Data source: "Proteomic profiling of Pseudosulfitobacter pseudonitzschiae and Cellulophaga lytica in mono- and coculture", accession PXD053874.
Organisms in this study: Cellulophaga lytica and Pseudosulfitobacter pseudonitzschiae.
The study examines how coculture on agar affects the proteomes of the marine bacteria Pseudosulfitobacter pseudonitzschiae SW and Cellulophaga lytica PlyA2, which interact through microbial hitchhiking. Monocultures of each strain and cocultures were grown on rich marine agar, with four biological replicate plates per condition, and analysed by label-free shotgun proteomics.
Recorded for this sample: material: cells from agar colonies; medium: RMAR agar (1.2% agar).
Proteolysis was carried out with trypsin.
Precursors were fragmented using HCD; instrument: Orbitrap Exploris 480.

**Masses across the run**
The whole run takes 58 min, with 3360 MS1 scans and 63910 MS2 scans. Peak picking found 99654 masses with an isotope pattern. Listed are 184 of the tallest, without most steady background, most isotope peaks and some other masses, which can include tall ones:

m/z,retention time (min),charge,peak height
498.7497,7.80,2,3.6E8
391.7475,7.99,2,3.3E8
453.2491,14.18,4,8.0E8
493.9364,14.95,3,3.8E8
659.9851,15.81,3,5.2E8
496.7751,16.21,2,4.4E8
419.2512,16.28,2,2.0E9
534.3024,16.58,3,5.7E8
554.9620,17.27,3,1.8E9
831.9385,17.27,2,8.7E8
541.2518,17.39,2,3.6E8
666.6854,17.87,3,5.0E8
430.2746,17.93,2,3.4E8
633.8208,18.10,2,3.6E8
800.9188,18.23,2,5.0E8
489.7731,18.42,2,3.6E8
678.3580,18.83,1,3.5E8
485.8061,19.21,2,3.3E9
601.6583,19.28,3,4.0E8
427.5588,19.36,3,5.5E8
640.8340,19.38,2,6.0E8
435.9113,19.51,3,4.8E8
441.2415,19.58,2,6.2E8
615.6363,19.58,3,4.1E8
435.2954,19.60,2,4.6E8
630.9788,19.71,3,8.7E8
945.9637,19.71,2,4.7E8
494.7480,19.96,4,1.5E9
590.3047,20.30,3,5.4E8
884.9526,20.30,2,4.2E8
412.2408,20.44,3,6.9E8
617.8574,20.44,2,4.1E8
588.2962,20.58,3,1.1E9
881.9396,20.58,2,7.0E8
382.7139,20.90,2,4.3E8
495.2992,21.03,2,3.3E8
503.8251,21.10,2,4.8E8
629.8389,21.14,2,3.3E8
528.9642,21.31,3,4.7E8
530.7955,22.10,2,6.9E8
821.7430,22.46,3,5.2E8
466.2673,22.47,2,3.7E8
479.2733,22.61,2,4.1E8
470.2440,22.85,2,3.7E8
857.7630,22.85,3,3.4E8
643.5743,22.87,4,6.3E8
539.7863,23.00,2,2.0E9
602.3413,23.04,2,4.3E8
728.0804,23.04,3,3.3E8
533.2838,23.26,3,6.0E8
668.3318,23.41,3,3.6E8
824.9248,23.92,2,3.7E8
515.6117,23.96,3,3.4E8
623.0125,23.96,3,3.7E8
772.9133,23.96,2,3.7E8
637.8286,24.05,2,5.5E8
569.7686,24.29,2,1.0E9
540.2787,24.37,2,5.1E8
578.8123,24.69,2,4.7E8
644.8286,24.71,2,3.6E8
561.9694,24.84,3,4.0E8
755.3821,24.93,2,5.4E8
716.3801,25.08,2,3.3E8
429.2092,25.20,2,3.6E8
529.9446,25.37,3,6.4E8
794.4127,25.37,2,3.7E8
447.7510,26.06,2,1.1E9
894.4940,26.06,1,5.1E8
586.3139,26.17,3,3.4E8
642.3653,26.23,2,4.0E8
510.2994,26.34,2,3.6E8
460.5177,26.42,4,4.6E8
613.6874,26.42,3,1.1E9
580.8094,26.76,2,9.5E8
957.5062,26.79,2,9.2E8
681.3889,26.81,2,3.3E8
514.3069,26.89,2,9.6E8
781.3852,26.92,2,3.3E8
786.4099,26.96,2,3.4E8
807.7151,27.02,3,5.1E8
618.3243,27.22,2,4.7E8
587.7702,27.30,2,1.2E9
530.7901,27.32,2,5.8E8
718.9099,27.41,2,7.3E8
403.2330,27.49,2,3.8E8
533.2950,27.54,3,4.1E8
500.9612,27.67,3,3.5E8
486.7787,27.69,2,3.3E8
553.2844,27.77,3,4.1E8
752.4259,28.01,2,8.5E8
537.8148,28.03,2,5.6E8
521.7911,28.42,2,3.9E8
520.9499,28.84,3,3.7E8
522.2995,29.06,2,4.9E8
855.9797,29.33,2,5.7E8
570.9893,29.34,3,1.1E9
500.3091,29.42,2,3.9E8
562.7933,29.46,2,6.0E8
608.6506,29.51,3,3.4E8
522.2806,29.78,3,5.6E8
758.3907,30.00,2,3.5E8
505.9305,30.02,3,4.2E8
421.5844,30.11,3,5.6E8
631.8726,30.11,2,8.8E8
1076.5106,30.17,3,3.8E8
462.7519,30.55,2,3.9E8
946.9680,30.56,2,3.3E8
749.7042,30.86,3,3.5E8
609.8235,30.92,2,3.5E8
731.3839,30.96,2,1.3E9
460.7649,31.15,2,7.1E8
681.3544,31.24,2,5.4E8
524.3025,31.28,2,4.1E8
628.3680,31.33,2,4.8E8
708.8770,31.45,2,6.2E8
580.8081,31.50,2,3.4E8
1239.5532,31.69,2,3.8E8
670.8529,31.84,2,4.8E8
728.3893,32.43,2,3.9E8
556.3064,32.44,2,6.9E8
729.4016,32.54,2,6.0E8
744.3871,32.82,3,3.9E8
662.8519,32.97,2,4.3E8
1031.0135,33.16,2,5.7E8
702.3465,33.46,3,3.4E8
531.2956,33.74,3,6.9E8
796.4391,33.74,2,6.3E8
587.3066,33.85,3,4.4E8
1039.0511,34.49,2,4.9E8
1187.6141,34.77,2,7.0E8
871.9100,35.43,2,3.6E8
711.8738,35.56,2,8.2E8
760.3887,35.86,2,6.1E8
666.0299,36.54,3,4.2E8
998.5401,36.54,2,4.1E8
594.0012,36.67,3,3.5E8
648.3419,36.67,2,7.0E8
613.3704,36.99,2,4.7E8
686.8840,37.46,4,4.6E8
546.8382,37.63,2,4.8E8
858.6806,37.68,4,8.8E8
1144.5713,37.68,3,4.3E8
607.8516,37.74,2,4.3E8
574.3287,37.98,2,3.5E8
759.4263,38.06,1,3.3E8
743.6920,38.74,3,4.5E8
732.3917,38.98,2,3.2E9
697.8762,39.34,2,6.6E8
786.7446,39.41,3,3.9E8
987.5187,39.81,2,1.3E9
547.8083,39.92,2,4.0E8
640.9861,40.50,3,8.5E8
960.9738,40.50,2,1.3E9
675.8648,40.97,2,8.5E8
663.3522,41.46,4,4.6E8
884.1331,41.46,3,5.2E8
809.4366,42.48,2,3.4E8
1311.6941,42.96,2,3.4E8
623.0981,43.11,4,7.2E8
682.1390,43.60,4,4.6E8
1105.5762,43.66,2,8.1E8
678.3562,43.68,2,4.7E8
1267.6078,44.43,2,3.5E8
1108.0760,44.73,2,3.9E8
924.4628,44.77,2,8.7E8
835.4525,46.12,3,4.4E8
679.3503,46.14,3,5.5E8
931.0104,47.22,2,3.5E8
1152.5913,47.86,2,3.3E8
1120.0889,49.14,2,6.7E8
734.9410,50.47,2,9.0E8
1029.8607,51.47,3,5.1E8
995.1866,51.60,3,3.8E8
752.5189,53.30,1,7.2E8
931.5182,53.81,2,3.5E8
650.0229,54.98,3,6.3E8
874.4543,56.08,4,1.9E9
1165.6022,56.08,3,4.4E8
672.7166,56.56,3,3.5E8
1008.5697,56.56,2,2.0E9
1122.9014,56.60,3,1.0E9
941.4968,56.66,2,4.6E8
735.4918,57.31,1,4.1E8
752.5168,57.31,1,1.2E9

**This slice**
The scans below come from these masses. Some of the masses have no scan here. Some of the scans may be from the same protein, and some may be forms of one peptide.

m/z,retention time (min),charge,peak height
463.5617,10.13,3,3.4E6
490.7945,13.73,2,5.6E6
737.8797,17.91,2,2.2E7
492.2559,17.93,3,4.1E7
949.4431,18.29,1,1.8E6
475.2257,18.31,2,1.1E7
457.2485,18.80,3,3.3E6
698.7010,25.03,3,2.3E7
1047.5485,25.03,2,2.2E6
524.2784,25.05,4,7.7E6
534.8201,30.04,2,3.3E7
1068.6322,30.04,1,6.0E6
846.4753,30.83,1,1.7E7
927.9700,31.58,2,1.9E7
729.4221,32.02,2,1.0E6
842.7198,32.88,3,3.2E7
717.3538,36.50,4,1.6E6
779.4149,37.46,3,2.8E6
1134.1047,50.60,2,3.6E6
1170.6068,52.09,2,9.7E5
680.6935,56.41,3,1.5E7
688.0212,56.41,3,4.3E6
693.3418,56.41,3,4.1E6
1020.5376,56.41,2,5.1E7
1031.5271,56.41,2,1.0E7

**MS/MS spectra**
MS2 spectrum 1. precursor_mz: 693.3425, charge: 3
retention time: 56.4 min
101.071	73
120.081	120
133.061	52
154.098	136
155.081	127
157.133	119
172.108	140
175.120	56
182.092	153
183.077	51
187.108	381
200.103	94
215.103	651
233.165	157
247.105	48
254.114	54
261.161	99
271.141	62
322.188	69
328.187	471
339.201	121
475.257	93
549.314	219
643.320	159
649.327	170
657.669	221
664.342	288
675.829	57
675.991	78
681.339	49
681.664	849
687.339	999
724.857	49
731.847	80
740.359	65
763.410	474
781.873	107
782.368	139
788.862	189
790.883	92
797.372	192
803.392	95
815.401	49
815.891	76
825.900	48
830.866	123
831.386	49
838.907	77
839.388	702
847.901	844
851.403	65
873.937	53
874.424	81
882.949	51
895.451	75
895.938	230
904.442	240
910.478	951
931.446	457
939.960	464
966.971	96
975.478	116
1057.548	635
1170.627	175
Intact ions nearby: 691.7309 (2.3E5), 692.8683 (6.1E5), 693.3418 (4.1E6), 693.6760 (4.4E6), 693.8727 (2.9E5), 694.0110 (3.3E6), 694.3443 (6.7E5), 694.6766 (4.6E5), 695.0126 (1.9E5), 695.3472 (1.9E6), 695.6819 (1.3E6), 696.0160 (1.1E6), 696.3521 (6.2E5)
Fragment matches: none made
Assignment: unassigned

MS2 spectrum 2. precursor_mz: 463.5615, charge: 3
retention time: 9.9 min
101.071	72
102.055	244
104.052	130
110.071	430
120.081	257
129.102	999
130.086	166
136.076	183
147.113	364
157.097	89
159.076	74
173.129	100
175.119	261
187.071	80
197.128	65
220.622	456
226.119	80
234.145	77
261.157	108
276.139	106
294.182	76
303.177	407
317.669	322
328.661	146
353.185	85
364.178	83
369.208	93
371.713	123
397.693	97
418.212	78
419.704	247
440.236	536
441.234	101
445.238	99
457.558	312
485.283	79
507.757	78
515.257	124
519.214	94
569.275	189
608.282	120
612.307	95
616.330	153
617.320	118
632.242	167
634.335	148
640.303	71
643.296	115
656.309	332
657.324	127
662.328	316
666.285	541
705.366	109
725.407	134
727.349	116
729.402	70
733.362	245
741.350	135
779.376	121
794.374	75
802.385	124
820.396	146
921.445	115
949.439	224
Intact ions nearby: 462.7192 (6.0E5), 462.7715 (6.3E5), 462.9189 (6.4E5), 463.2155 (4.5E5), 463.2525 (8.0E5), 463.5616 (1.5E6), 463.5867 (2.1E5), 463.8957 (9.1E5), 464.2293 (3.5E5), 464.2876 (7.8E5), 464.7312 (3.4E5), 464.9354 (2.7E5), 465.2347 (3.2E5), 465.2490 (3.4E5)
Fragment matches: y1 +R = 175.119, y3 +GA = 303.177, y4 +H = 440.236, y4^2 = 220.622, y5 +E = 569.275, y6 +S = 656.309, y6^2 = 328.661, y7 +A = 727.349, y7^2 = 364.178, b2 +GV = 157.097, b5 +RDS = 515.257, b6 +F = 662.328, b7 +A = 733.362, b8 +S = 820.396, b9 +E = 949.439, y5-18^2 = 276.139, y11-17^2 = 608.282, y12-18^2 = 657.324, b8-18 = 802.385, a2 = 129.102, a6 = 634.335, a7 = 705.366, a9 = 921.445, prec-18^3 = 457.558, AS internal = 159.076, Imm-E = 102.055, Imm-H = 110.071, Imm-F = 120.081
Assignment: GVRDSFASEHGAR (prob. 99%)

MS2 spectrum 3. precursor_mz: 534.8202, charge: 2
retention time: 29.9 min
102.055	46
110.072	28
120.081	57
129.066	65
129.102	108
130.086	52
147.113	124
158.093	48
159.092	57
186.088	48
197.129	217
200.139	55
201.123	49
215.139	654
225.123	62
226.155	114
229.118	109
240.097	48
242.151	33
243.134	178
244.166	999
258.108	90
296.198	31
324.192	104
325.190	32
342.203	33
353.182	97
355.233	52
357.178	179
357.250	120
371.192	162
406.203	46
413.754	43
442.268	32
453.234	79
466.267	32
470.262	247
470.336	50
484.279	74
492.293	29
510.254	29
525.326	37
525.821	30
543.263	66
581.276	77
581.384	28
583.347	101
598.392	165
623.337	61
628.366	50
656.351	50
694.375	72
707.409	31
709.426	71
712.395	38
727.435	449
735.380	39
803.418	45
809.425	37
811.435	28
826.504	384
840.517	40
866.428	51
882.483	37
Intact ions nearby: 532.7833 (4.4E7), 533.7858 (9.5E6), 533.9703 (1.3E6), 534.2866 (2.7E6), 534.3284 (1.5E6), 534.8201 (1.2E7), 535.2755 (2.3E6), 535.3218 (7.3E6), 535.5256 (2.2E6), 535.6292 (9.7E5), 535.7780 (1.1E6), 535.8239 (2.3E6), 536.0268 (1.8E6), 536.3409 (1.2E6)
Fragment matches: y1 +K = 147.113, y2 +P = 244.166, y3 +I = 357.250, y4 +L = 470.336, y5 +Q = 598.392, y6 +E = 727.435, y7 +V = 826.504, y7^2 = 413.754, b2 +EI = 243.134, b3 +V = 342.203, b6 +EQL = 712.395, y1-18 = 129.102, y1-17 = 130.086, y2-18 = 226.155, y6-18 = 709.426, b2-18 = 225.123, b3-18 = 324.192, b4-18 = 453.234, b6-18 = 694.375, a1 = 102.055, a2 = 215.139, VE-28 internal = 201.123, VE internal = 229.118, EQ-18 internal = 240.097, QL internal = 242.151, EQ internal = 258.108, EQL-18 internal = 353.182, QLI internal = 355.233, VEQ internal = 357.178, EQL internal = 371.192, IVEQ internal = 470.262, EQLI internal = 484.279
Assignment: EIVEQLIPK (prob. 99%)
Apparently also in the isolation window: VVHVGMWIGNNQFIHSSGR (4+, m/z 535.27): y4 = 406.203, b5 = 492.293, y5 = 543.263, b6 = 623.337, y6 = 656.351, y7 = 803.418

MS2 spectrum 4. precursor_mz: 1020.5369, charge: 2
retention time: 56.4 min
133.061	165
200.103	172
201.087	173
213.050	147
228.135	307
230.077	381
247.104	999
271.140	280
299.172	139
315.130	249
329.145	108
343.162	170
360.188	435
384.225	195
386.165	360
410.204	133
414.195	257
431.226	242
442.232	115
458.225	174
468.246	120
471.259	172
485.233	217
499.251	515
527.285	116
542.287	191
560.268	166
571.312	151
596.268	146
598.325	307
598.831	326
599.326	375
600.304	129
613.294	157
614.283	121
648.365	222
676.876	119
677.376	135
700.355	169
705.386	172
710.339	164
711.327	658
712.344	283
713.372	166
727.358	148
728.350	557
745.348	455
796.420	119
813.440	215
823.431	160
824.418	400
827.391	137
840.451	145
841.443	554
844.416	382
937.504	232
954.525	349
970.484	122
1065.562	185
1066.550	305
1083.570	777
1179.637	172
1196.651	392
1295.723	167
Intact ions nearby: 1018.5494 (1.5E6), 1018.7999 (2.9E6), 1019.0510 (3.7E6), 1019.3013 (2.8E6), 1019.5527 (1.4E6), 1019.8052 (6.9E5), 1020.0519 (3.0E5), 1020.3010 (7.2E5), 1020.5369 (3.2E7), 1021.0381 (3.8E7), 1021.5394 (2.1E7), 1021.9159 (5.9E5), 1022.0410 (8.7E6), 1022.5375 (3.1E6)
Fragment matches: y1 +N = 133.061, y2 +N = 247.104, y3 +L = 360.188, y4 +A = 431.226, y5 +E = 560.268, y8 +GGA = 745.348, y9 +V = 844.416, b2 +QA = 200.103, b3 +A = 271.140, b4 +I = 384.225, b8 = 841.443, b9 +L = 954.525, b10 +E = 1083.570, b11 +I = 1196.651, b12 +V = 1295.723, y2-17 = 230.077, y3-17 = 343.162, y4-17 = 414.195, y6-18 = 613.294, y6-17 = 614.283, y9-17 = 827.391, b5-17 = 468.246, b7-17 = 711.327, b8-18 = 823.431, b8-17 = 824.418, b9-17 = 937.504, b10-18 = 1065.562, b10-17 = 1066.550, b11-17 = 1179.637, AE internal = 201.087, LN internal = 228.135, ALN internal = 299.172, GGAE internal = 315.130, GAEA internal = 329.145, ITNE internal = 458.225
Assignment: QAAITNEILEIVGGAEALNN (prob. 99%)

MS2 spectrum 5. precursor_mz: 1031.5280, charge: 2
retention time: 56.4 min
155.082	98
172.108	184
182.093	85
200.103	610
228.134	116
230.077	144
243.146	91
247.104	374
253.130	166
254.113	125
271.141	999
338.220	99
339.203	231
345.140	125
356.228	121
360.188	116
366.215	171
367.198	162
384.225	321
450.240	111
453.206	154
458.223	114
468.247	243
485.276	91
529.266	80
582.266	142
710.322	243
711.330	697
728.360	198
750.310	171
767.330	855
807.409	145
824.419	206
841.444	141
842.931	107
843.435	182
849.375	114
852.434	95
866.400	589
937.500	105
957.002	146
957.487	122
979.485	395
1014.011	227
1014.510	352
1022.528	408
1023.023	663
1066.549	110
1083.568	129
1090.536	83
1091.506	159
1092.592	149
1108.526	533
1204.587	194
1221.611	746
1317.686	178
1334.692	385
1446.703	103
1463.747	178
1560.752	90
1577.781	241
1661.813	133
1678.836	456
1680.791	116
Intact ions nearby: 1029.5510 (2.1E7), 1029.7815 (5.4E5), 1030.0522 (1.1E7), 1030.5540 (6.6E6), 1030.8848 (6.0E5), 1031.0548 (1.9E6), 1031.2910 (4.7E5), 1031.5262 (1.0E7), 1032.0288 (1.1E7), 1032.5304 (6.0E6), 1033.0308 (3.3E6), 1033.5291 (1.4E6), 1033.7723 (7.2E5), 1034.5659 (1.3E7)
Against scan 4, the neutral mass is about 21.98 Da heavier. Shared peaks include that scan's b2, b3, b4, b8, b10, y2 and y3. Shifted by that mass: scan 4's y8 to 767.330, y9 to 866.400.
Fragment matches: y2 +NN = 247.104, y3 +L = 360.188, y8 = 767.330, y9 +V = 866.400, y10 +I = 979.485, y11 +E = 1108.526, y12 +L = 1221.611, y13 +I = 1334.692, y14 +E = 1463.747, y15 +N = 1577.781, y16 +T = 1678.836, b2 +QA = 200.103, b3 +A = 271.141, b4 +I = 384.225, b5 +T = 485.276, b7 +NE = 728.360, b8 +I = 841.444, b10 +LE = 1083.568, y2-17 = 230.077, y8-17 = 750.310, y9-17 = 849.375, y11-17 = 1091.506, y12-17 = 1204.587, y14-17 = 1446.703, y15-17 = 1560.752, y16-17 = 1661.813, b2-18 = 182.093, b3-18 = 253.130, b3-17 = 254.113, b4-18 = 366.215, b4-17 = 367.198, b5-17 = 468.247, b7-17 = 711.330, b8-17 = 824.419, b9-17 = 937.500, b10-17 = 1066.549, a2 = 172.108, a3 = 243.146, a4 = 356.228, prec-18^2 = 1022.528, prec-17^2 = 1023.023, LN internal = 228.134, TNE internal = 345.140, ITNE internal = 458.223
Assignment: QAAITNEILEIVGGAEALNN with a sodium ion in place of a proton (+21.982 Da) (unlocalised) (prob. 90%)

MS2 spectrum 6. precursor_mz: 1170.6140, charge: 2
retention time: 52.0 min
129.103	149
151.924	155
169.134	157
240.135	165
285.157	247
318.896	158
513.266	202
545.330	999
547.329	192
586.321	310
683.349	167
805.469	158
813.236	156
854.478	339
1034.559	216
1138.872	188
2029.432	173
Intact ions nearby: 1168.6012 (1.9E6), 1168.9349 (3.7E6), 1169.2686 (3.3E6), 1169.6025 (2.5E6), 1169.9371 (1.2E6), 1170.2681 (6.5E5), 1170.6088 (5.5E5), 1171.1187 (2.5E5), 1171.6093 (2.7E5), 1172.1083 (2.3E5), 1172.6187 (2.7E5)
Fragment matches: none made
Assignment: no reliable match

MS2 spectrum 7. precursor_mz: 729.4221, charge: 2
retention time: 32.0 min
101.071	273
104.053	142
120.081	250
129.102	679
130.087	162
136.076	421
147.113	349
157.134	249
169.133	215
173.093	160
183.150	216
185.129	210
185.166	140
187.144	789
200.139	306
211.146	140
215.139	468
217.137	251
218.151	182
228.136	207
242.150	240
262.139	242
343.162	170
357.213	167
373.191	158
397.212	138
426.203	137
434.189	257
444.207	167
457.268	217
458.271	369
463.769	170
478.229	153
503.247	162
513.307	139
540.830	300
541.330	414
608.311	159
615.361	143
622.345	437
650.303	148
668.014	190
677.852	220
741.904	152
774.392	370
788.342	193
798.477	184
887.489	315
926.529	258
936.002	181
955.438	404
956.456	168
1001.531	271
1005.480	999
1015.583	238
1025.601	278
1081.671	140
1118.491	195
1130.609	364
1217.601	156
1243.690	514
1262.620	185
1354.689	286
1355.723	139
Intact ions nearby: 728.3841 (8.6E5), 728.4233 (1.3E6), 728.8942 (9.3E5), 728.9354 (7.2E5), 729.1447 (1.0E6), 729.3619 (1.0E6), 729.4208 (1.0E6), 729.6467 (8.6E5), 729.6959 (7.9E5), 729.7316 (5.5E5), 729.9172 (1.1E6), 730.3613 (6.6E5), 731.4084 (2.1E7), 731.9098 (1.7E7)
Fragment matches: y1 +K = 147.113, y2 +D = 262.139, y4 +GD = 434.189, y7 +NLI = 774.392, y8 +I = 887.489, y9 +K = 1015.583, y10 +D = 1130.609, y11 +L = 1243.690, y11^2 = 622.345, b2 +TI = 215.139, b7 = 798.477, b10 +LIG = 1081.671, b10^2 = 541.330, y1-18 = 129.102, y1-17 = 130.087, a2 = 187.144, LDK internal = 357.213
Assignment: TILDKINLIGDDK (prob. 90%)

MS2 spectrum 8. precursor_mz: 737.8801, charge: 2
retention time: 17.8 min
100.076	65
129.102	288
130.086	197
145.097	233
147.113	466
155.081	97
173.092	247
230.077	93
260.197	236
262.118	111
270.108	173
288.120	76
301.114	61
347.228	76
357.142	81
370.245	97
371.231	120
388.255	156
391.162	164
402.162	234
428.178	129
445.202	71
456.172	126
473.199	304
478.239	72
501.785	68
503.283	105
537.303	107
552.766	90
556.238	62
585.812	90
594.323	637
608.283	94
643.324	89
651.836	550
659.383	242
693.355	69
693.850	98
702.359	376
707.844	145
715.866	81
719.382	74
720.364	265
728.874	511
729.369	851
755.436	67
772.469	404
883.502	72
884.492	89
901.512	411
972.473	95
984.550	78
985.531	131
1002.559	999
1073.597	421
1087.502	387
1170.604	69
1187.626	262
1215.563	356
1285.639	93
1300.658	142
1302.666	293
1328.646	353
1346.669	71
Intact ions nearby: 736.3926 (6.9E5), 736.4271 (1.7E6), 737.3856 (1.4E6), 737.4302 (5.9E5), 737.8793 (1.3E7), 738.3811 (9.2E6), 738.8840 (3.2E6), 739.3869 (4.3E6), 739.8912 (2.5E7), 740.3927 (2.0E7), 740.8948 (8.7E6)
Fragment matches: y1 +K = 147.113, y2 +L = 260.197, y3 +Q = 388.255, y4 +D = 503.283, y5 +R = 659.383, y6 +L = 772.469, y7 +E = 901.512, y8 +T = 1002.559, y8^2 = 501.785, y9 +A = 1073.597, y9^2 = 537.303, y10^2 +N = 594.323, y11 +D = 1302.666, y11^2 = 651.836, y12^2 +T = 702.359, b2 +AT = 173.092, b3 +D = 288.120, b4 +N = 402.162, b5 +A = 473.199, b9 = 972.473, b10 +D = 1087.502, b11 +Q = 1215.563, b11^2 = 608.283, b12 +L = 1328.646, y1-18 = 129.102, y1-17 = 130.086, y3-18 = 370.245, y3-17 = 371.231, y6-17 = 755.436, y7-18 = 883.502, y7-17 = 884.492, y8-18 = 984.550, y8-17 = 985.531, y10-17 = 1170.604, y10-17^2 = 585.812, y11-17 = 1285.639, y11-17^2 = 643.324, y12-18^2 = 693.355, y12-17^2 = 693.850, b2-18 = 155.081, b3-18 = 270.108, b5-17 = 456.172, b6-18 = 556.238, a2 = 145.097, a5 = 445.202, a12 = 1300.658, prec-18^2 = 728.874, prec-17^2 = 729.369, DN internal = 230.077, DNA internal = 301.114
Assignment: ATDNATELRDQLK (prob. 99%)

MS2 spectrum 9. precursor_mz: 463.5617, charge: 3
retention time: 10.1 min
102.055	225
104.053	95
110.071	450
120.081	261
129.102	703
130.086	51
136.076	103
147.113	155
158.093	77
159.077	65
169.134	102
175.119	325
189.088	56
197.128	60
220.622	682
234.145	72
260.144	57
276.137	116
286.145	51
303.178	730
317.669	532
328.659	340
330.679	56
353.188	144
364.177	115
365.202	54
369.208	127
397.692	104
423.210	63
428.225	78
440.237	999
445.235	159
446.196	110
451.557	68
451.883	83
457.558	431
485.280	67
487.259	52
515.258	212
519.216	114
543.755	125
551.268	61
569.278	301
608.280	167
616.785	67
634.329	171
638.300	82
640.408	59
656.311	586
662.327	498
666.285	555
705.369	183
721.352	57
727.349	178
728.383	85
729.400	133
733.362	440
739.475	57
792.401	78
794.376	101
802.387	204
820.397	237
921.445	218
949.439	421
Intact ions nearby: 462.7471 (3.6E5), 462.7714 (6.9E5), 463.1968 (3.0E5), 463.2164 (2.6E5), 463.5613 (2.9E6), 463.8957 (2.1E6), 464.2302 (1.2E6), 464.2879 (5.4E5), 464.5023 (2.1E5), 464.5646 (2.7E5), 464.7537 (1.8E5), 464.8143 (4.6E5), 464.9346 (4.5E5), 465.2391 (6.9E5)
The same precursor as scan 2 and at about the same time. Shared peaks include that scan's y3, y4, y4^2, y5, y6, y6^2, y7 and y7^2.
Fragment matches: y1 +R = 175.119, y3 +GA = 303.178, y4 +H = 440.237, y4^2 = 220.622, y5 +E = 569.278, y6 +S = 656.311, y6^2 = 328.659, y7 +A = 727.349, y7^2 = 364.177, b4 = 428.225, b5 +S = 515.258, b6 +F = 662.327, b7 +A = 733.362, b8 +S = 820.397, b9 +E = 949.439, b10^2 +H = 543.755, y1-17 = 158.093, y4-17 = 423.210, y5-18 = 551.268, y5-18^2 = 276.137, y6-18 = 638.300, y11-17^2 = 608.280, b8-18 = 802.387, a2 = 129.102, a6 = 634.329, a7 = 705.369, a8 = 792.401, a9 = 921.445, prec-18^3 = 457.558, AS internal = 159.077, Imm-E = 102.055, Imm-H = 110.071, Imm-F = 120.081
Assignment: GVRDSFASEHGAR (prob. 99%)

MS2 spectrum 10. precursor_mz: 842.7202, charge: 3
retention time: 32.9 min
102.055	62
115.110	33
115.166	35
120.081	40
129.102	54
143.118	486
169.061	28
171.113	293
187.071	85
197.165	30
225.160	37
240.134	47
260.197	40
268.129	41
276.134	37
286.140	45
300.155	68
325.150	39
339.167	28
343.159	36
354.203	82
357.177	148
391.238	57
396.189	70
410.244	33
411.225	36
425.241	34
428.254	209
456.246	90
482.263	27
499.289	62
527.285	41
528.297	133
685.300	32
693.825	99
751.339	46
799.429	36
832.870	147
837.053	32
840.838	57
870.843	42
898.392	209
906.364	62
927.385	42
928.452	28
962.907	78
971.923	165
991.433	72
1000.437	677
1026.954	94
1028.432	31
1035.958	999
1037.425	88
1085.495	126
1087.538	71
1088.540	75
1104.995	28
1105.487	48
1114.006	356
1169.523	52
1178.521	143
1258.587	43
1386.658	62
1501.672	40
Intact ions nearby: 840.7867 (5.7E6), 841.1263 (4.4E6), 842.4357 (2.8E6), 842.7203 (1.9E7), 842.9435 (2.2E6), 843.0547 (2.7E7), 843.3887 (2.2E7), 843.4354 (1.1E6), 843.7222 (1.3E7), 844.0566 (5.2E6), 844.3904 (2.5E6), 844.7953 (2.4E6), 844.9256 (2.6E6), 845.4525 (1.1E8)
Fragment matches: y2 +LK = 260.197, y3 +M = 391.238, y4 +H = 528.297, y6 +RD = 799.429, y10 = 1258.587, y11^2 +Q = 693.825, y12 +D = 1501.672, y12^2 = 751.339, y13^2 +Y = 832.870, y14^2 +M = 898.392, y15^2 +F = 971.923, y16^2 +G = 1000.437, y17^2 +A = 1035.958, y18^2 +V = 1085.495, y19^2 +G = 1114.006, y20^2 +E = 1178.521, b2 +GL = 171.113, b3 +E = 300.155, b4 +G = 357.177, b5 +V = 456.246, b6 +A = 527.285, y1-18 = 129.102, y17-18^2 = 1026.954, y19-18^2 = 1104.995, y19-17^2 = 1105.487, y20-18^2 = 1169.523, b4-18 = 339.167, a2 = 143.118, a5 = 428.254, a6 = 499.289, EG-18 internal = 169.061, EG internal = 187.071, EGV-18 internal = 268.129, AGF internal = 276.134, EGV internal = 286.140, Imm-E = 102.055, Imm-F = 120.081
Assignment: GLEGVAGFMYDQSNEERDHMLK (prob. 99%)

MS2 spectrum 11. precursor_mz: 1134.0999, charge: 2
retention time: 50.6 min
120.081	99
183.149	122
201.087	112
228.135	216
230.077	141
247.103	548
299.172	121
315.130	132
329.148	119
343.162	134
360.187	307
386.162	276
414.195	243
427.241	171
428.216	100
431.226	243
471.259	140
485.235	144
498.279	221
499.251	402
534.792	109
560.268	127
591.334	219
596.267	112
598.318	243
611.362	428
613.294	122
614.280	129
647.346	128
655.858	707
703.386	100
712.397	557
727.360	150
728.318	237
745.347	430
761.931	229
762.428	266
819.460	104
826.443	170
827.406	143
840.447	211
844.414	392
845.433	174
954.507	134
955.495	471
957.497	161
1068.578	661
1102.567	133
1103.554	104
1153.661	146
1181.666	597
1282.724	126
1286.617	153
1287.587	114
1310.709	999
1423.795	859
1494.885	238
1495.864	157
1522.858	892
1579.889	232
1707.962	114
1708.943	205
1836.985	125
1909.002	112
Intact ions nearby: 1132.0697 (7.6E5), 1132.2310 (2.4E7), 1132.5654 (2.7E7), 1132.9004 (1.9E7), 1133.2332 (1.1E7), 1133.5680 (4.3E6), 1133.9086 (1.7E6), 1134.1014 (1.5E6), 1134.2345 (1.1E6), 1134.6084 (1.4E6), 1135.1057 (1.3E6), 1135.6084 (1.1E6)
Relative to scan 4, the neutral mass is about 227.13 Da heavier. Recurring here: that scan's y2, y3, y4, y5, y8 and y9. Moved by the same mass: that scan's b3 to 498.279 (b5 here), b4 to 611.362 (b6 here), b8 to 1068.578 (b10 here), b9 to 1181.666 (b11 here), b10 to 1310.709 (b12 here).
Fragment matches: y2 +NN = 247.103, y3 +L = 360.187, y4 +A = 431.226, y5 +E = 560.268, y8 +GGA = 745.347, y9 +V = 844.414, y10 +I = 957.497, b4 = 427.241, b5 +A = 498.279, b6 +I = 611.362, b8 +TN = 826.443, b9 +E = 955.495, b10 +I = 1068.578, b11 +L = 1181.666, b11^2 = 591.334, b12 +E = 1310.709, b12^2 = 655.858, b13 +I = 1423.795, b14 +V = 1522.858, b14^2 = 761.931, b15 +G = 1579.889, b18 +GAE = 1836.985, b19^2 +A = 954.507, y2-17 = 230.077, y3-17 = 343.162, y4-17 = 414.195, y6-18 = 613.294, y6-17 = 614.280, y8-17 = 728.318, b12-17^2 = 647.346, b13-18^2 = 703.386, a11 = 1153.661, AE internal = 201.087, LN internal = 228.135, ALN internal = 299.172, GGAE internal = 315.130, GAEA internal = 329.148, EALN internal = 428.216, b14^2+i = 762.428
Assignment: ARQAAITNEILEIVGGAEALNN (prob. 90%)

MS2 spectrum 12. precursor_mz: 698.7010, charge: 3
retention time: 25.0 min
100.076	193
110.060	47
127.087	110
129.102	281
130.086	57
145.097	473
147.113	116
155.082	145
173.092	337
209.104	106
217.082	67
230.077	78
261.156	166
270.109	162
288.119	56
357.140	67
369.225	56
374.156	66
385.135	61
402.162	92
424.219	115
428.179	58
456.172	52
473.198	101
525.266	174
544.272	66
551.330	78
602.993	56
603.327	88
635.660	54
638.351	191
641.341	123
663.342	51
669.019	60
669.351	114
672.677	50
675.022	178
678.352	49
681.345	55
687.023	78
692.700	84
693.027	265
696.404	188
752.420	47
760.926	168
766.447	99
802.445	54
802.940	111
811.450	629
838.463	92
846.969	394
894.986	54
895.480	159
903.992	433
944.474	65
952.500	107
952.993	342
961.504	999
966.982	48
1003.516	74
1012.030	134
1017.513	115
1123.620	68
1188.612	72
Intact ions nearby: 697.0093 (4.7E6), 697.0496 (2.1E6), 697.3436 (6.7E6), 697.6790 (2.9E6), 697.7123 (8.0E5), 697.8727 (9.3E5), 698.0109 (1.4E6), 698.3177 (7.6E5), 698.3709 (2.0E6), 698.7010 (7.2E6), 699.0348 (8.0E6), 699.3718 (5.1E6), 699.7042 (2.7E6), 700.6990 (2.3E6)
Against scan 8, the neutral mass is about 619.34 Da heavier. The peaks in common include scan 8's b2, b3, b4, b5 and y1. Moved by the same mass, divided by the ion's charge: that scan's y8^2 to 811.450 (y13^2 here), y9^2 to 846.969 (y14^2 here), y10^2 to 903.992 (y15^2 here), y11^2 to 961.504 (y16^2 here), y12^2 to 1012.030 (y17^2 here).
Fragment matches: y1 +K = 147.113, y2 +N = 261.156, y3 +Y = 424.219, y4 +T = 525.266, y5 +L = 638.351, y6 +K = 766.447, y11^2 = 696.404, y12^2 +E = 760.926, y13^2 +T = 811.450, y14^2 +A = 846.969, y15^2 +N = 903.992, y15^3 = 602.993, y16^2 +D = 961.504, y16^3 = 641.341, y17^2 +T = 1012.030, y17^3 = 675.022, b2 +AT = 173.092, b3 +D = 288.119, b4 +N = 402.162, b5 +A = 473.198, y1-18 = 129.102, y1-17 = 130.086, y12-17^2 = 752.420, y13-18^2 = 802.445, y13-17^2 = 802.940, y14-17^2 = 838.463, y15-18^2 = 894.986, y15-17^2 = 895.480, y16-18^2 = 952.500, y16-17^2 = 952.993, y17-17^2 = 1003.516, b2-18 = 155.082, b3-18 = 270.109, b4-17 = 385.135, b5-17 = 456.172, a2 = 145.097, prec-18^3 = 692.700, prec-17^3 = 693.027, TD internal = 217.082, DN internal = 230.077, y15^3+i = 603.327
Assignment: ATDNATELRDQLKLTYNK (prob. 99%)

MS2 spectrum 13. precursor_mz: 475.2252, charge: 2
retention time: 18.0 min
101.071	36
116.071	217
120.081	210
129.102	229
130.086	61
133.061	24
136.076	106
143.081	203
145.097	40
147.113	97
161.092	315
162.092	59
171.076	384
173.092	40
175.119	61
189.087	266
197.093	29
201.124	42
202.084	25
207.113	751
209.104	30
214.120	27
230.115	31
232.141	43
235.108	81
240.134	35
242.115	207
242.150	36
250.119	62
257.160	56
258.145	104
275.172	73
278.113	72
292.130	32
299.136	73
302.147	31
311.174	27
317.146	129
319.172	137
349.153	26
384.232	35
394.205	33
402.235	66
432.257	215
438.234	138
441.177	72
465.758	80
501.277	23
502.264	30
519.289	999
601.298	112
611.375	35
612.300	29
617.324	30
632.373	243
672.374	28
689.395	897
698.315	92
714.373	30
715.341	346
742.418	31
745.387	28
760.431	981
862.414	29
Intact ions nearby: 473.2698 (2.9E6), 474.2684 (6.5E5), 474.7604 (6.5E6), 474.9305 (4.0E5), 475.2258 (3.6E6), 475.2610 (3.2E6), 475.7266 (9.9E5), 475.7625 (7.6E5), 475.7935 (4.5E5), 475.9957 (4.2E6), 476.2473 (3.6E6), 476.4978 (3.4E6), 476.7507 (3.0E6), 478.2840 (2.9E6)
Fragment matches: y1 +K = 147.113, y2 +Q = 275.172, y3 +Y = 438.234, y4 +Y = 601.298, y5 +N = 715.341, y6 +F = 862.414, b2 +SF = 235.108, b3 +N = 349.153, y1-18 = 129.102, y1-17 = 130.086, y2-18 = 257.160, y2-17 = 258.145, y5-17 = 698.315, a2 = 207.113, NYY internal = 441.177, Imm-Q = 101.071, Imm-F = 120.081, Imm-Y = 136.076
Assignment: SFNYYQK (prob. 99%)

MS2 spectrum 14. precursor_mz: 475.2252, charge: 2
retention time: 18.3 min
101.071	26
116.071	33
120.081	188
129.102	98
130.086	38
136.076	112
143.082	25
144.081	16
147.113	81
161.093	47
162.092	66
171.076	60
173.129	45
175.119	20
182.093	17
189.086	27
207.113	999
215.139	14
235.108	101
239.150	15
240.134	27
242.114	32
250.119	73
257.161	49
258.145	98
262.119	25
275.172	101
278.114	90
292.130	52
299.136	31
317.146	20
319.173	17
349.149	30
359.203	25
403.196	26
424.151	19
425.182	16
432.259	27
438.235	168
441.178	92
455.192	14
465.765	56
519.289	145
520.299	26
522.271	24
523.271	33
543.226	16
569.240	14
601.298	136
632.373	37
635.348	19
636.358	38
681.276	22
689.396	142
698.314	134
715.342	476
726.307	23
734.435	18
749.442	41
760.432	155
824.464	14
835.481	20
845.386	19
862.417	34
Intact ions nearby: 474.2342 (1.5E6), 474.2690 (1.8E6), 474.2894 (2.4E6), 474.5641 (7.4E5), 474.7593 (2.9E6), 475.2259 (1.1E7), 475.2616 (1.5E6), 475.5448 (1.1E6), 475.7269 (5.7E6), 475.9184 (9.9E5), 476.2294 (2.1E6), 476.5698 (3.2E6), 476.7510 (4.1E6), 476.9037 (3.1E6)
The same precursor as scan 13 and at about the same time. Recurring here: scan 13's b2, b3, y1, y2, y3, y4, y5 and y6.
Fragment matches: y1 +K = 147.113, y2 +Q = 275.172, y3 +Y = 438.235, y4 +Y = 601.298, y5 +N = 715.342, y6 +F = 862.417, b2 +SF = 235.108, b3 +N = 349.149, y1-18 = 129.102, y1-17 = 130.086, y2-18 = 257.161, y2-17 = 258.145, y5-17 = 698.314, y6-17 = 845.386, a2 = 207.113, NY-28 internal = 250.119, FN internal = 262.119, NY internal = 278.114, YQ internal = 292.130, FNY internal = 425.182, NYY internal = 441.178, YYQ internal = 455.192, NYYQ internal = 569.240, Imm-Q = 101.071, Imm-F = 120.081, Imm-Y = 136.076
Assignment: SFNYYQK (prob. 99%)

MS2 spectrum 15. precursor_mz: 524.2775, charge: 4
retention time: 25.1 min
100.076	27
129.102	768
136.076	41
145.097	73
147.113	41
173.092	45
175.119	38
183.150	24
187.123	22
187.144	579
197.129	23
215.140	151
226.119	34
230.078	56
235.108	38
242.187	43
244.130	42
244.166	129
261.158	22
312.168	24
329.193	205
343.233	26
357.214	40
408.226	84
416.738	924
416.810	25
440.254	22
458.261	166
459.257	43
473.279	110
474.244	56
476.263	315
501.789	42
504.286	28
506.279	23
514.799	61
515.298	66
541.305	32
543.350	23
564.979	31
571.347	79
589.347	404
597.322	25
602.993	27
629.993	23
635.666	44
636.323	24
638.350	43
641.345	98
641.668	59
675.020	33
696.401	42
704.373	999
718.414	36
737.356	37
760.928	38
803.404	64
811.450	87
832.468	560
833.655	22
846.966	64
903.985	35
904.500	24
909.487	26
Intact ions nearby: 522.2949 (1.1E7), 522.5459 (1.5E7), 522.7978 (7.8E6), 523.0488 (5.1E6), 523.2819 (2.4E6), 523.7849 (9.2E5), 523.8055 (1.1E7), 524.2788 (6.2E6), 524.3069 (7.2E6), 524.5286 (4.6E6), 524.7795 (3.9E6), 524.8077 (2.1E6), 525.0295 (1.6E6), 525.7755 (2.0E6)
Same neutral mass as scan 12, at another charge and at about the same time. Shared peaks include that scan's y11^2, y12^2, y13^2, y14^2, y15^2, y15^3, y16^3 and y17^3.
Fragment matches: y1 +K = 147.113, y2 +N = 261.158, y5 +LTY = 638.350, y11^2 = 696.401, y12^2 +E = 760.928, y13^2 +T = 811.450, y13^3 = 541.305, y14^2 +A = 846.966, y14^3 = 564.979, y15^2 +N = 903.985, y15^3 = 602.993, y16^3 +D = 641.345, y17^3 +T = 675.020, b2 +AT = 173.092, y1-18 = 129.102, y2-17 = 244.130, a2 = 145.097, Imm-Y = 136.076
Assignment: ATDNATELRDQLKLTYNK (prob. 90%)
Apparently also in the isolation window: TLKDIFPGR (2+, m/z 523.80): y1 = 175.119, b2 = 215.140, y3 = 329.193, b3 = 343.233, b4 = 458.261, y4 = 476.263, b5 = 571.347, y5 = 589.347, y6 = 704.373, b6 = 718.414, y7 = 832.468

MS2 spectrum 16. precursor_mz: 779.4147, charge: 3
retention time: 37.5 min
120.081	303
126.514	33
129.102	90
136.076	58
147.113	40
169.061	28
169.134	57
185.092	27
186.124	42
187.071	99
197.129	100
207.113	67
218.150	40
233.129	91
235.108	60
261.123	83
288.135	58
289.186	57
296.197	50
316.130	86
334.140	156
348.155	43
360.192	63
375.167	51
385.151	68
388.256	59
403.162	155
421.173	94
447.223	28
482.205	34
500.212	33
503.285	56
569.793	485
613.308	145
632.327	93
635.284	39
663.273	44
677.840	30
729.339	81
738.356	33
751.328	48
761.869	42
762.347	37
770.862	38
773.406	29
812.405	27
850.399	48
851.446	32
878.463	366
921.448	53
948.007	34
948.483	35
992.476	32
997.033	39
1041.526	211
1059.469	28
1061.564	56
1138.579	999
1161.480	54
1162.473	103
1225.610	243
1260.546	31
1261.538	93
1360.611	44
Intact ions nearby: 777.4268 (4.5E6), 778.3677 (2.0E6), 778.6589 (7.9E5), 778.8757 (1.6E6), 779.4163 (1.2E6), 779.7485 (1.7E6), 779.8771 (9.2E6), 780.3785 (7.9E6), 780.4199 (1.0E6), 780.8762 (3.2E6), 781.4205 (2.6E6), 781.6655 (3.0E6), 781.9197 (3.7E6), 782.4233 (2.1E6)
Fragment matches: none made
Assignment: not identified
A peptide near this m/z would explain some peaks: EGFSPYVFEDVAAK (2+, m/z 779.88): y1 = 147.113, b2 = 187.071, y2 = 218.150, y3 = 289.186, b3 = 334.140, y4 = 388.256, b4 = 421.173, y5 = 503.285, y6 = 632.327, y8 = 878.463, y9 = 1041.526, y10 = 1138.579, y11 = 1225.610

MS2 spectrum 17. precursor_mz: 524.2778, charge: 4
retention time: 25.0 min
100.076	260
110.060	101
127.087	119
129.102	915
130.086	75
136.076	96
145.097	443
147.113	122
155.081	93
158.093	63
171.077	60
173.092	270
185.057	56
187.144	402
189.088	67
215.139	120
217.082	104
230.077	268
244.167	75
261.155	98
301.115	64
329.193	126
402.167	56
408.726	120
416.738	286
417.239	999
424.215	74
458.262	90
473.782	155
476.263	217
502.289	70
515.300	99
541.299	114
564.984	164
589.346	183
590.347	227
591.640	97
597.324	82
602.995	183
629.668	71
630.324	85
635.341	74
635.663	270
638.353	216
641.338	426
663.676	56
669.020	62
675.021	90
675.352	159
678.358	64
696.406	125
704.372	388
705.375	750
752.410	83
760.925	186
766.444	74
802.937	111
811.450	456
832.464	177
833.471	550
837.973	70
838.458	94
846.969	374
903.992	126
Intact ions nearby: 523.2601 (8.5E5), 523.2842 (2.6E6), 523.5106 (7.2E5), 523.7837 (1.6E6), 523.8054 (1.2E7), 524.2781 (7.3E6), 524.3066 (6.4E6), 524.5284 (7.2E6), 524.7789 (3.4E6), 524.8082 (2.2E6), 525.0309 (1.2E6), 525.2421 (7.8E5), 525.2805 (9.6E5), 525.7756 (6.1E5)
Same neutral mass as scan 12, at another charge and at about the same time. Shared peaks include that scan's y11^2, y12^2, y13^2, y14^2, y15^2, y15^3, y16^3 and y17^3.
Fragment matches: y1 +K = 147.113, y2 +N = 261.155, y3 +Y = 424.215, y5 +LT = 638.353, y6 +K = 766.444, y11^2 = 696.406, y12^2 +E = 760.925, y13^2 +T = 811.450, y13^3 = 541.299, y14^2 +A = 846.969, y14^3 = 564.984, y15^2 +N = 903.992, y15^3 = 602.995, y16^3 +D = 641.338, y17^3 +T = 675.021, b2 +AT = 173.092, b4 +DN = 402.167, y1-18 = 129.102, y1-17 = 130.086, y12-17^2 = 752.410, y13-17^2 = 802.937, y14-18^2 = 837.973, y14-17^2 = 838.458, b2-18 = 155.081, a2 = 145.097, DNA internal = 301.115, Imm-Y = 136.076, y17^3+i = 675.352
Assignment: ATDNATELRDQLKLTYNK (prob. 99%)
Apparently also in the isolation window: TLKDIFPGR (2+, m/z 523.80): b2 = 215.139, y3 = 329.193, b4 = 458.262, y4 = 476.263, y5 = 589.346, y6 = 704.372, y7 = 832.464

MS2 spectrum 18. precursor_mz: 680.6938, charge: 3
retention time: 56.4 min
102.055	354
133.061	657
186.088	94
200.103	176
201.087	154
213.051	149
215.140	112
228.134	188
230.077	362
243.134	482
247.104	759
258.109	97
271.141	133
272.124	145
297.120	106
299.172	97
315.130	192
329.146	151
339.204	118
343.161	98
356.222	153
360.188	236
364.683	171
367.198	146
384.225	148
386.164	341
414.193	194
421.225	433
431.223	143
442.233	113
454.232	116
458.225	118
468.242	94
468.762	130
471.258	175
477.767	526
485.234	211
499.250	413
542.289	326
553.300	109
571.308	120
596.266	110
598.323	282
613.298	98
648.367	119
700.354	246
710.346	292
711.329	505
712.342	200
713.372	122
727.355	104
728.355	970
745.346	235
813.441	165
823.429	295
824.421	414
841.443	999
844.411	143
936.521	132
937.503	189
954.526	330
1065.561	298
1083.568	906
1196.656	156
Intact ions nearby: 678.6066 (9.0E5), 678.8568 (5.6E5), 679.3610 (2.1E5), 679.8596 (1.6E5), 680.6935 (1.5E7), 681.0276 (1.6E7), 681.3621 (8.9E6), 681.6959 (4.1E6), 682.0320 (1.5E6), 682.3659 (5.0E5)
The same neutral mass as scan 4, at another charge and at about the same time. Shared peaks include scan 4's b10, b11, y1, y2, y3, y4, y8 and y9.
Fragment matches: y1 +N = 133.061, y2 +N = 247.104, y3 +L = 360.188, y4 +A = 431.223, y8 = 745.346, y9 +V = 844.411, b2 +QA = 200.103, b3 +A = 271.141, b4 +I = 384.225, b7 +TNE = 728.355, b8 +I = 841.443, b9 +L = 954.526, b10 +E = 1083.568, b11 +I = 1196.656, y2-17 = 230.077, y3-17 = 343.161, y4-17 = 414.193, y6-18 = 613.298, b4-17 = 367.198, b5-17 = 468.242, b7-18 = 710.346, b7-17 = 711.329, b8-18 = 823.429, b8-17 = 824.421, b9-18 = 936.521, b9-17 = 937.503, b10-18 = 1065.561, a8 = 813.441, GGA internal = 186.088, AE internal = 201.087, IT internal = 215.140, LN internal = 228.134, EI internal = 243.134, GAE internal = 258.109, AEA internal = 272.124, ALN internal = 299.172, GGAE internal = 315.130, GAEA internal = 329.146, ITNE internal = 458.225, Imm-E = 102.055
Assignment: QAAITNEILEIVGGAEALNN (prob. 99%)

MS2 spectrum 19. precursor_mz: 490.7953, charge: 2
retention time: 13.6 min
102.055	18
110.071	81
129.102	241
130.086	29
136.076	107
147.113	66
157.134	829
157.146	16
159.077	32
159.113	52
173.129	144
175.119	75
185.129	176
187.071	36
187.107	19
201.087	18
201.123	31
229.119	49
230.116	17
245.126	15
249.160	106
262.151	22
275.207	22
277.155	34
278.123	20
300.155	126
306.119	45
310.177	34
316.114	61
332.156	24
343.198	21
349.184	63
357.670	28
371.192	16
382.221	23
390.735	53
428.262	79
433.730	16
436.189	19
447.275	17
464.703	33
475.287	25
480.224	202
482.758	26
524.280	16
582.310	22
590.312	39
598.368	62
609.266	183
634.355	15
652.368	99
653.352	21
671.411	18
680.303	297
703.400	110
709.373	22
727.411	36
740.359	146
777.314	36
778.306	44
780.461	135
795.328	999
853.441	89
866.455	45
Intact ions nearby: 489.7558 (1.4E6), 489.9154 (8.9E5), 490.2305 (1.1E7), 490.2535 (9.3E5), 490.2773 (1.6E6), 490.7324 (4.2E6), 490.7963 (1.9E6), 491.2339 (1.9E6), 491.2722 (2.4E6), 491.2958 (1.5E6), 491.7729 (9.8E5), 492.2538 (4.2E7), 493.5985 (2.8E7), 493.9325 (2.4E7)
Fragment matches: y1 +K = 147.113, y2 +Y = 310.177, y5 +TQL = 652.368, y6 +K = 780.461, y6^2 = 390.735, y7^2 +L = 447.275, b2 +SL = 201.123, b6 = 671.411, y1-18 = 129.102, y1-17 = 130.086, y5-18 = 634.355, y6-17^2 = 382.221, a2 = 173.129, Imm-Y = 136.076
Assignment: SLKTQLYK (prob. 90%)
Apparently also in the isolation window: AIDAEMSSR (2+, m/z 490.23): y1 = 175.119, b2 = 185.129, y2 = 262.151, b3 = 300.155, y3 = 349.184, b4 = 371.192, y4 = 480.224, y5 = 609.266, y6 = 680.303, y7 = 795.328

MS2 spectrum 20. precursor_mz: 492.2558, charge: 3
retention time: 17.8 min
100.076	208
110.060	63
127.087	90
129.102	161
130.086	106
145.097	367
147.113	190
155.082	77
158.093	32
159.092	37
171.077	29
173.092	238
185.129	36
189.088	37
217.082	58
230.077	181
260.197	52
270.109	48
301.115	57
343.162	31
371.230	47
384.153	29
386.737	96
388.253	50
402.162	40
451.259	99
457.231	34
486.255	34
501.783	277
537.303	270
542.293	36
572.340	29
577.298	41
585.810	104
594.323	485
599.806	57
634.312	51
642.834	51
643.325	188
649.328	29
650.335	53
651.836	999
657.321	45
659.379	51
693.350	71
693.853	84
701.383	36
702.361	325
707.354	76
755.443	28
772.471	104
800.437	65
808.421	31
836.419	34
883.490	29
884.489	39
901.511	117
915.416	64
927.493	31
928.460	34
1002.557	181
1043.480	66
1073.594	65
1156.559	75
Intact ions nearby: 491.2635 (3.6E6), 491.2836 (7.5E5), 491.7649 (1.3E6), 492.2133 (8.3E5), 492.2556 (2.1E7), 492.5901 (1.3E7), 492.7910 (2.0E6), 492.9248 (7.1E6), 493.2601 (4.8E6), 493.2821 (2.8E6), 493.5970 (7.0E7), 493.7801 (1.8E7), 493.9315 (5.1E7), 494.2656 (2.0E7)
The same neutral mass as scan 8, at another charge and at about the same time. The peaks in common include scan 8's y7, y8, y8^2, y9, y9^2, y10^2, y11^2 and y12^2.
Fragment matches: y1 +K = 147.113, y2 +L = 260.197, y3 +Q = 388.253, y5 +RD = 659.379, y6 +L = 772.471, y6^2 = 386.737, y7 +E = 901.511, y7^2 = 451.259, y8 +T = 1002.557, y8^2 = 501.783, y9 +A = 1073.594, y9^2 = 537.303, y10^2 +N = 594.323, y11^2 +D = 651.836, y12^2 +T = 702.361, b2 +AT = 173.092, b4 +DN = 402.162, y1-18 = 129.102, y1-17 = 130.086, y3-17 = 371.230, y6-17 = 755.443, y7-17 = 884.489, y10-17^2 = 585.810, y11-18^2 = 642.834, y11-17^2 = 643.325, y12-18^2 = 693.350, y12-17^2 = 693.853, b2-18 = 155.082, b3-18 = 270.109, b4-18 = 384.153, a2 = 145.097, prec-18^3 = 486.255, TD-28 internal = 189.088, TD internal = 217.082, DN internal = 230.077, DNA internal = 301.115
Assignment: ATDNATELRDQLK (prob. 99%)

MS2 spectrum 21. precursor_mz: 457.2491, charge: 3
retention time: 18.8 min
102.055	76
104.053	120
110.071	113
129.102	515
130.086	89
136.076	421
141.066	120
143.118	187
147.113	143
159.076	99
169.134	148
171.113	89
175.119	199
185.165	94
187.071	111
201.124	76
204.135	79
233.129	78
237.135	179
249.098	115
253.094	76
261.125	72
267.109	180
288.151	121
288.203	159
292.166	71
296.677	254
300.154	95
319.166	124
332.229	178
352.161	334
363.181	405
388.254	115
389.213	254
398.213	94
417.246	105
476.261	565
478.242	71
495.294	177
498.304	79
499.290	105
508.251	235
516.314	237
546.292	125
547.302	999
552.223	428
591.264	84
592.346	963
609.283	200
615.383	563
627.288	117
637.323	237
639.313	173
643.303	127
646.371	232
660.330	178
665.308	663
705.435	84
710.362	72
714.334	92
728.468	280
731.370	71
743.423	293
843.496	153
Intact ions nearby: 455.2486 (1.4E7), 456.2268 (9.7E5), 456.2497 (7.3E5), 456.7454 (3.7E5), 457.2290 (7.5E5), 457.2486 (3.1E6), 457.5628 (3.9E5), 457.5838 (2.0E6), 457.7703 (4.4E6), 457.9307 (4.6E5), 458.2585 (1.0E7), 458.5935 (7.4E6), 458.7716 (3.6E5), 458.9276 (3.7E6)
Fragment matches: none made
Assignment: none found
A peptide near this m/z would explain some peaks: EHTKMPVALGMR (3+, m/z 457.24): y1 = 175.119, b2 = 267.109, y3 = 363.181, y4 = 476.261, y5 = 547.302, b5 = 627.288, y6 = 646.371, y7 = 743.423

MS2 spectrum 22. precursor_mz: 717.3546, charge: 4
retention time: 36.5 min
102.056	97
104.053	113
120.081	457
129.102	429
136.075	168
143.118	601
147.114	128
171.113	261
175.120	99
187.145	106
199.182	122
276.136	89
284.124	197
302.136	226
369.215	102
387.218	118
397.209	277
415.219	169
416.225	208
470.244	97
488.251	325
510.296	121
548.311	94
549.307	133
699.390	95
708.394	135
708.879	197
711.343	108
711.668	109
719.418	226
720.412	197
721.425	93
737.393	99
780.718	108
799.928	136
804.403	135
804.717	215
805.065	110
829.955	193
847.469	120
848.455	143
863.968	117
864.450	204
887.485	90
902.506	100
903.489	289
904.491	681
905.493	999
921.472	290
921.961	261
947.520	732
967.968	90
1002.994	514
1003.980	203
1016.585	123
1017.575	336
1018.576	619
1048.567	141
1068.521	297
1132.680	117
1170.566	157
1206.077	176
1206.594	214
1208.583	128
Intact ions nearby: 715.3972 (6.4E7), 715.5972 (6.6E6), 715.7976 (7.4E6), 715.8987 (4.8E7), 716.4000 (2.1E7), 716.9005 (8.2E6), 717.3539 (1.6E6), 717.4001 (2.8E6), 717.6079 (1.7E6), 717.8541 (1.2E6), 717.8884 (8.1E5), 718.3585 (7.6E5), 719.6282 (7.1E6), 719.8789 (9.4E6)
Compared with scan 10, this peptide measures about 340.25 Da heavier. Shared peaks include scan 10's b2. Moved by the same mass, divided by the ion's charge: that scan's y11^2 to 863.968 (y14^2 here), y12^2 to 921.472 (y15^2 here), y13^2 to 1002.994 (y16^2 here), y14^2 to 1068.521 (y17^2 here), y16^2 to 1170.566 (y19^2 here).
Fragment matches: y1 +K = 147.114, y11^2 = 699.390, y13^2 +SN = 799.928, y14^2 +Q = 863.968, y15^2 +D = 921.472, y16^2 +Y = 1002.994, y17^2 +M = 1068.521, y19^2 +GF = 1170.566, y19^3 = 780.718, y20^2 +A = 1206.077, y20^3 = 804.403, b2 +GL = 171.113, y1-18 = 129.102, a2 = 143.118, AGF internal = 276.136, Imm-E = 102.056, Imm-M = 104.053, Imm-F = 120.081, Imm-Y = 136.075
Assignment: GLEGVAGFMYDQSNEERDHMLKLVK (prob. 90%)

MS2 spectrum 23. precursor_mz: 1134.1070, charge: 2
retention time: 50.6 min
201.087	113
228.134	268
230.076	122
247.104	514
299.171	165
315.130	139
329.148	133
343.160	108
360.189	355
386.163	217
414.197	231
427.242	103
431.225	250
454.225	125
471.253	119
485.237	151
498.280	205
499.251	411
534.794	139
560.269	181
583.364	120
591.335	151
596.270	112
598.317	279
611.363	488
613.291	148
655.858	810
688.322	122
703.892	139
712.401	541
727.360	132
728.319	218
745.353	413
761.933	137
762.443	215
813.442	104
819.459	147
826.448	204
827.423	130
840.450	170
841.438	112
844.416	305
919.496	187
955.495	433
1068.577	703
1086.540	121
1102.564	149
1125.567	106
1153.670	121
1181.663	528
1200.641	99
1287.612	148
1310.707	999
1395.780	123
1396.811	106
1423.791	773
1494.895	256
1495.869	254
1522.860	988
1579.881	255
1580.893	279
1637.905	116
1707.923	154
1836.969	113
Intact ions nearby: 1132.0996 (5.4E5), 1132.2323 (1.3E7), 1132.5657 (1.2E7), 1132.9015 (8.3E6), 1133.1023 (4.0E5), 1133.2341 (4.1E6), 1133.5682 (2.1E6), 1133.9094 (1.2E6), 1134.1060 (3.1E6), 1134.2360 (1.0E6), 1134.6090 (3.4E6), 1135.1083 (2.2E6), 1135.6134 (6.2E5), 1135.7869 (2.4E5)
The same precursor as scan 11 and at about the same time. The peaks in common include scan 11's b15, b18, y2, y3, y4, y5, y8 and y9.
Fragment matches: y2 +NN = 247.104, y3 +L = 360.189, y4 +A = 431.225, y5 +E = 560.269, y7 +GA = 688.322, y8 +G = 745.353, y9 +V = 844.416, y11 +EI = 1086.540, b4 = 427.242, b5 +A = 498.280, b6 +I = 611.363, b8 +TN = 826.448, b9 +E = 955.495, b10 +I = 1068.577, b11 +L = 1181.663, b11^2 = 591.335, b12 +E = 1310.707, b12^2 = 655.858, b13 +I = 1423.791, b14 +V = 1522.860, b14^2 = 761.933, b15 +G = 1579.881, b18 +GAE = 1836.969, y2-17 = 230.076, y3-17 = 343.160, y4-17 = 414.197, y6-18 = 613.291, y8-17 = 728.319, b13-17^2 = 703.892, a6 = 583.364, a11 = 1153.670, AE internal = 201.087, LN internal = 228.134, ALN internal = 299.171, GGAE internal = 315.130, GAEA internal = 329.148, b15+i = 1580.893
Assignment: ARQAAITNEILEIVGGAEALNN (prob. 99%)

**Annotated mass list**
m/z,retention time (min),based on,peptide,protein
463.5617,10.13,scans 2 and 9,GVRDSFASEHGAR,atpG
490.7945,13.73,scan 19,SLKTQLYK,atpG
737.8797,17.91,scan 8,ATDNATELRDQLK,atpG
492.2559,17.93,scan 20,ATDNATELRDQLK,atpG
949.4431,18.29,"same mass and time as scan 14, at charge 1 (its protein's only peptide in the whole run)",SFNYYQK,Uncharacterized protein (F0RE70) (rests on one peptide)
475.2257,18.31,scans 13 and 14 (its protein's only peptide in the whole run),SFNYYQK,Uncharacterized protein (F0RE70) (rests on one peptide)
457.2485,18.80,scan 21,unlabelled,-
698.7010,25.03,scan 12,ATDNATELRDQLKLTYNK,atpG
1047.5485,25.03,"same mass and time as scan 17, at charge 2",ATDNATELRDQLKLTYNK,atpG
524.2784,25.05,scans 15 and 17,ATDNATELRDQLKLTYNK,atpG
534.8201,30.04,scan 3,EIVEQLIPK,atpG
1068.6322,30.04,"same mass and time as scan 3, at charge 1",EIVEQLIPK,atpG
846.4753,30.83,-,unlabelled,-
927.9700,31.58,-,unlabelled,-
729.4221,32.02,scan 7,TILDKINLIGDDK,Ferritin (F0RBD3)
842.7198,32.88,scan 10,GLEGVAGFMYDQSNEERDHMLK,Ferritin (F0RBD3)
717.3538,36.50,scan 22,GLEGVAGFMYDQSNEERDHMLKLVK,Ferritin (F0RBD3)
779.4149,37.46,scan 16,unlabelled,-
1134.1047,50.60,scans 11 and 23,ARQAAITNEILEIVGGAEALNN,atpG
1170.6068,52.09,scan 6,unlabelled,-
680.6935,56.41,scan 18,QAAITNEILEIVGGAEALNN,atpG
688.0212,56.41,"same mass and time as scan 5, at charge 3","QAAITNEILEIVGGAEALNN and a sodium ion in place of a proton (+21.982 Da), position not fixed by the fragments",atpG
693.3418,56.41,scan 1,unlabelled,-
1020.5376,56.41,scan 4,QAAITNEILEIVGGAEALNN,atpG
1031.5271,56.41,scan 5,"QAAITNEILEIVGGAEALNN, carrying a sodium ion in place of a proton (+21.982 Da) at an undetermined site",atpG

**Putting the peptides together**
- Scans 2, 3, 4, 5, 8, 9, 11, 12, 15, 17, 18, 19, 20 and 23: 7 peptides of ATP synthase gamma chain (atpG, F0RHV6). These scans cover residues 223-252 and 259-298 of its 298 residues.
- Scans 7, 10 and 22: 3 peptides of Ferritin (Celly_1731, F0RBD3). These scans cover residues 35-59 and 136-148 of its 172 residues.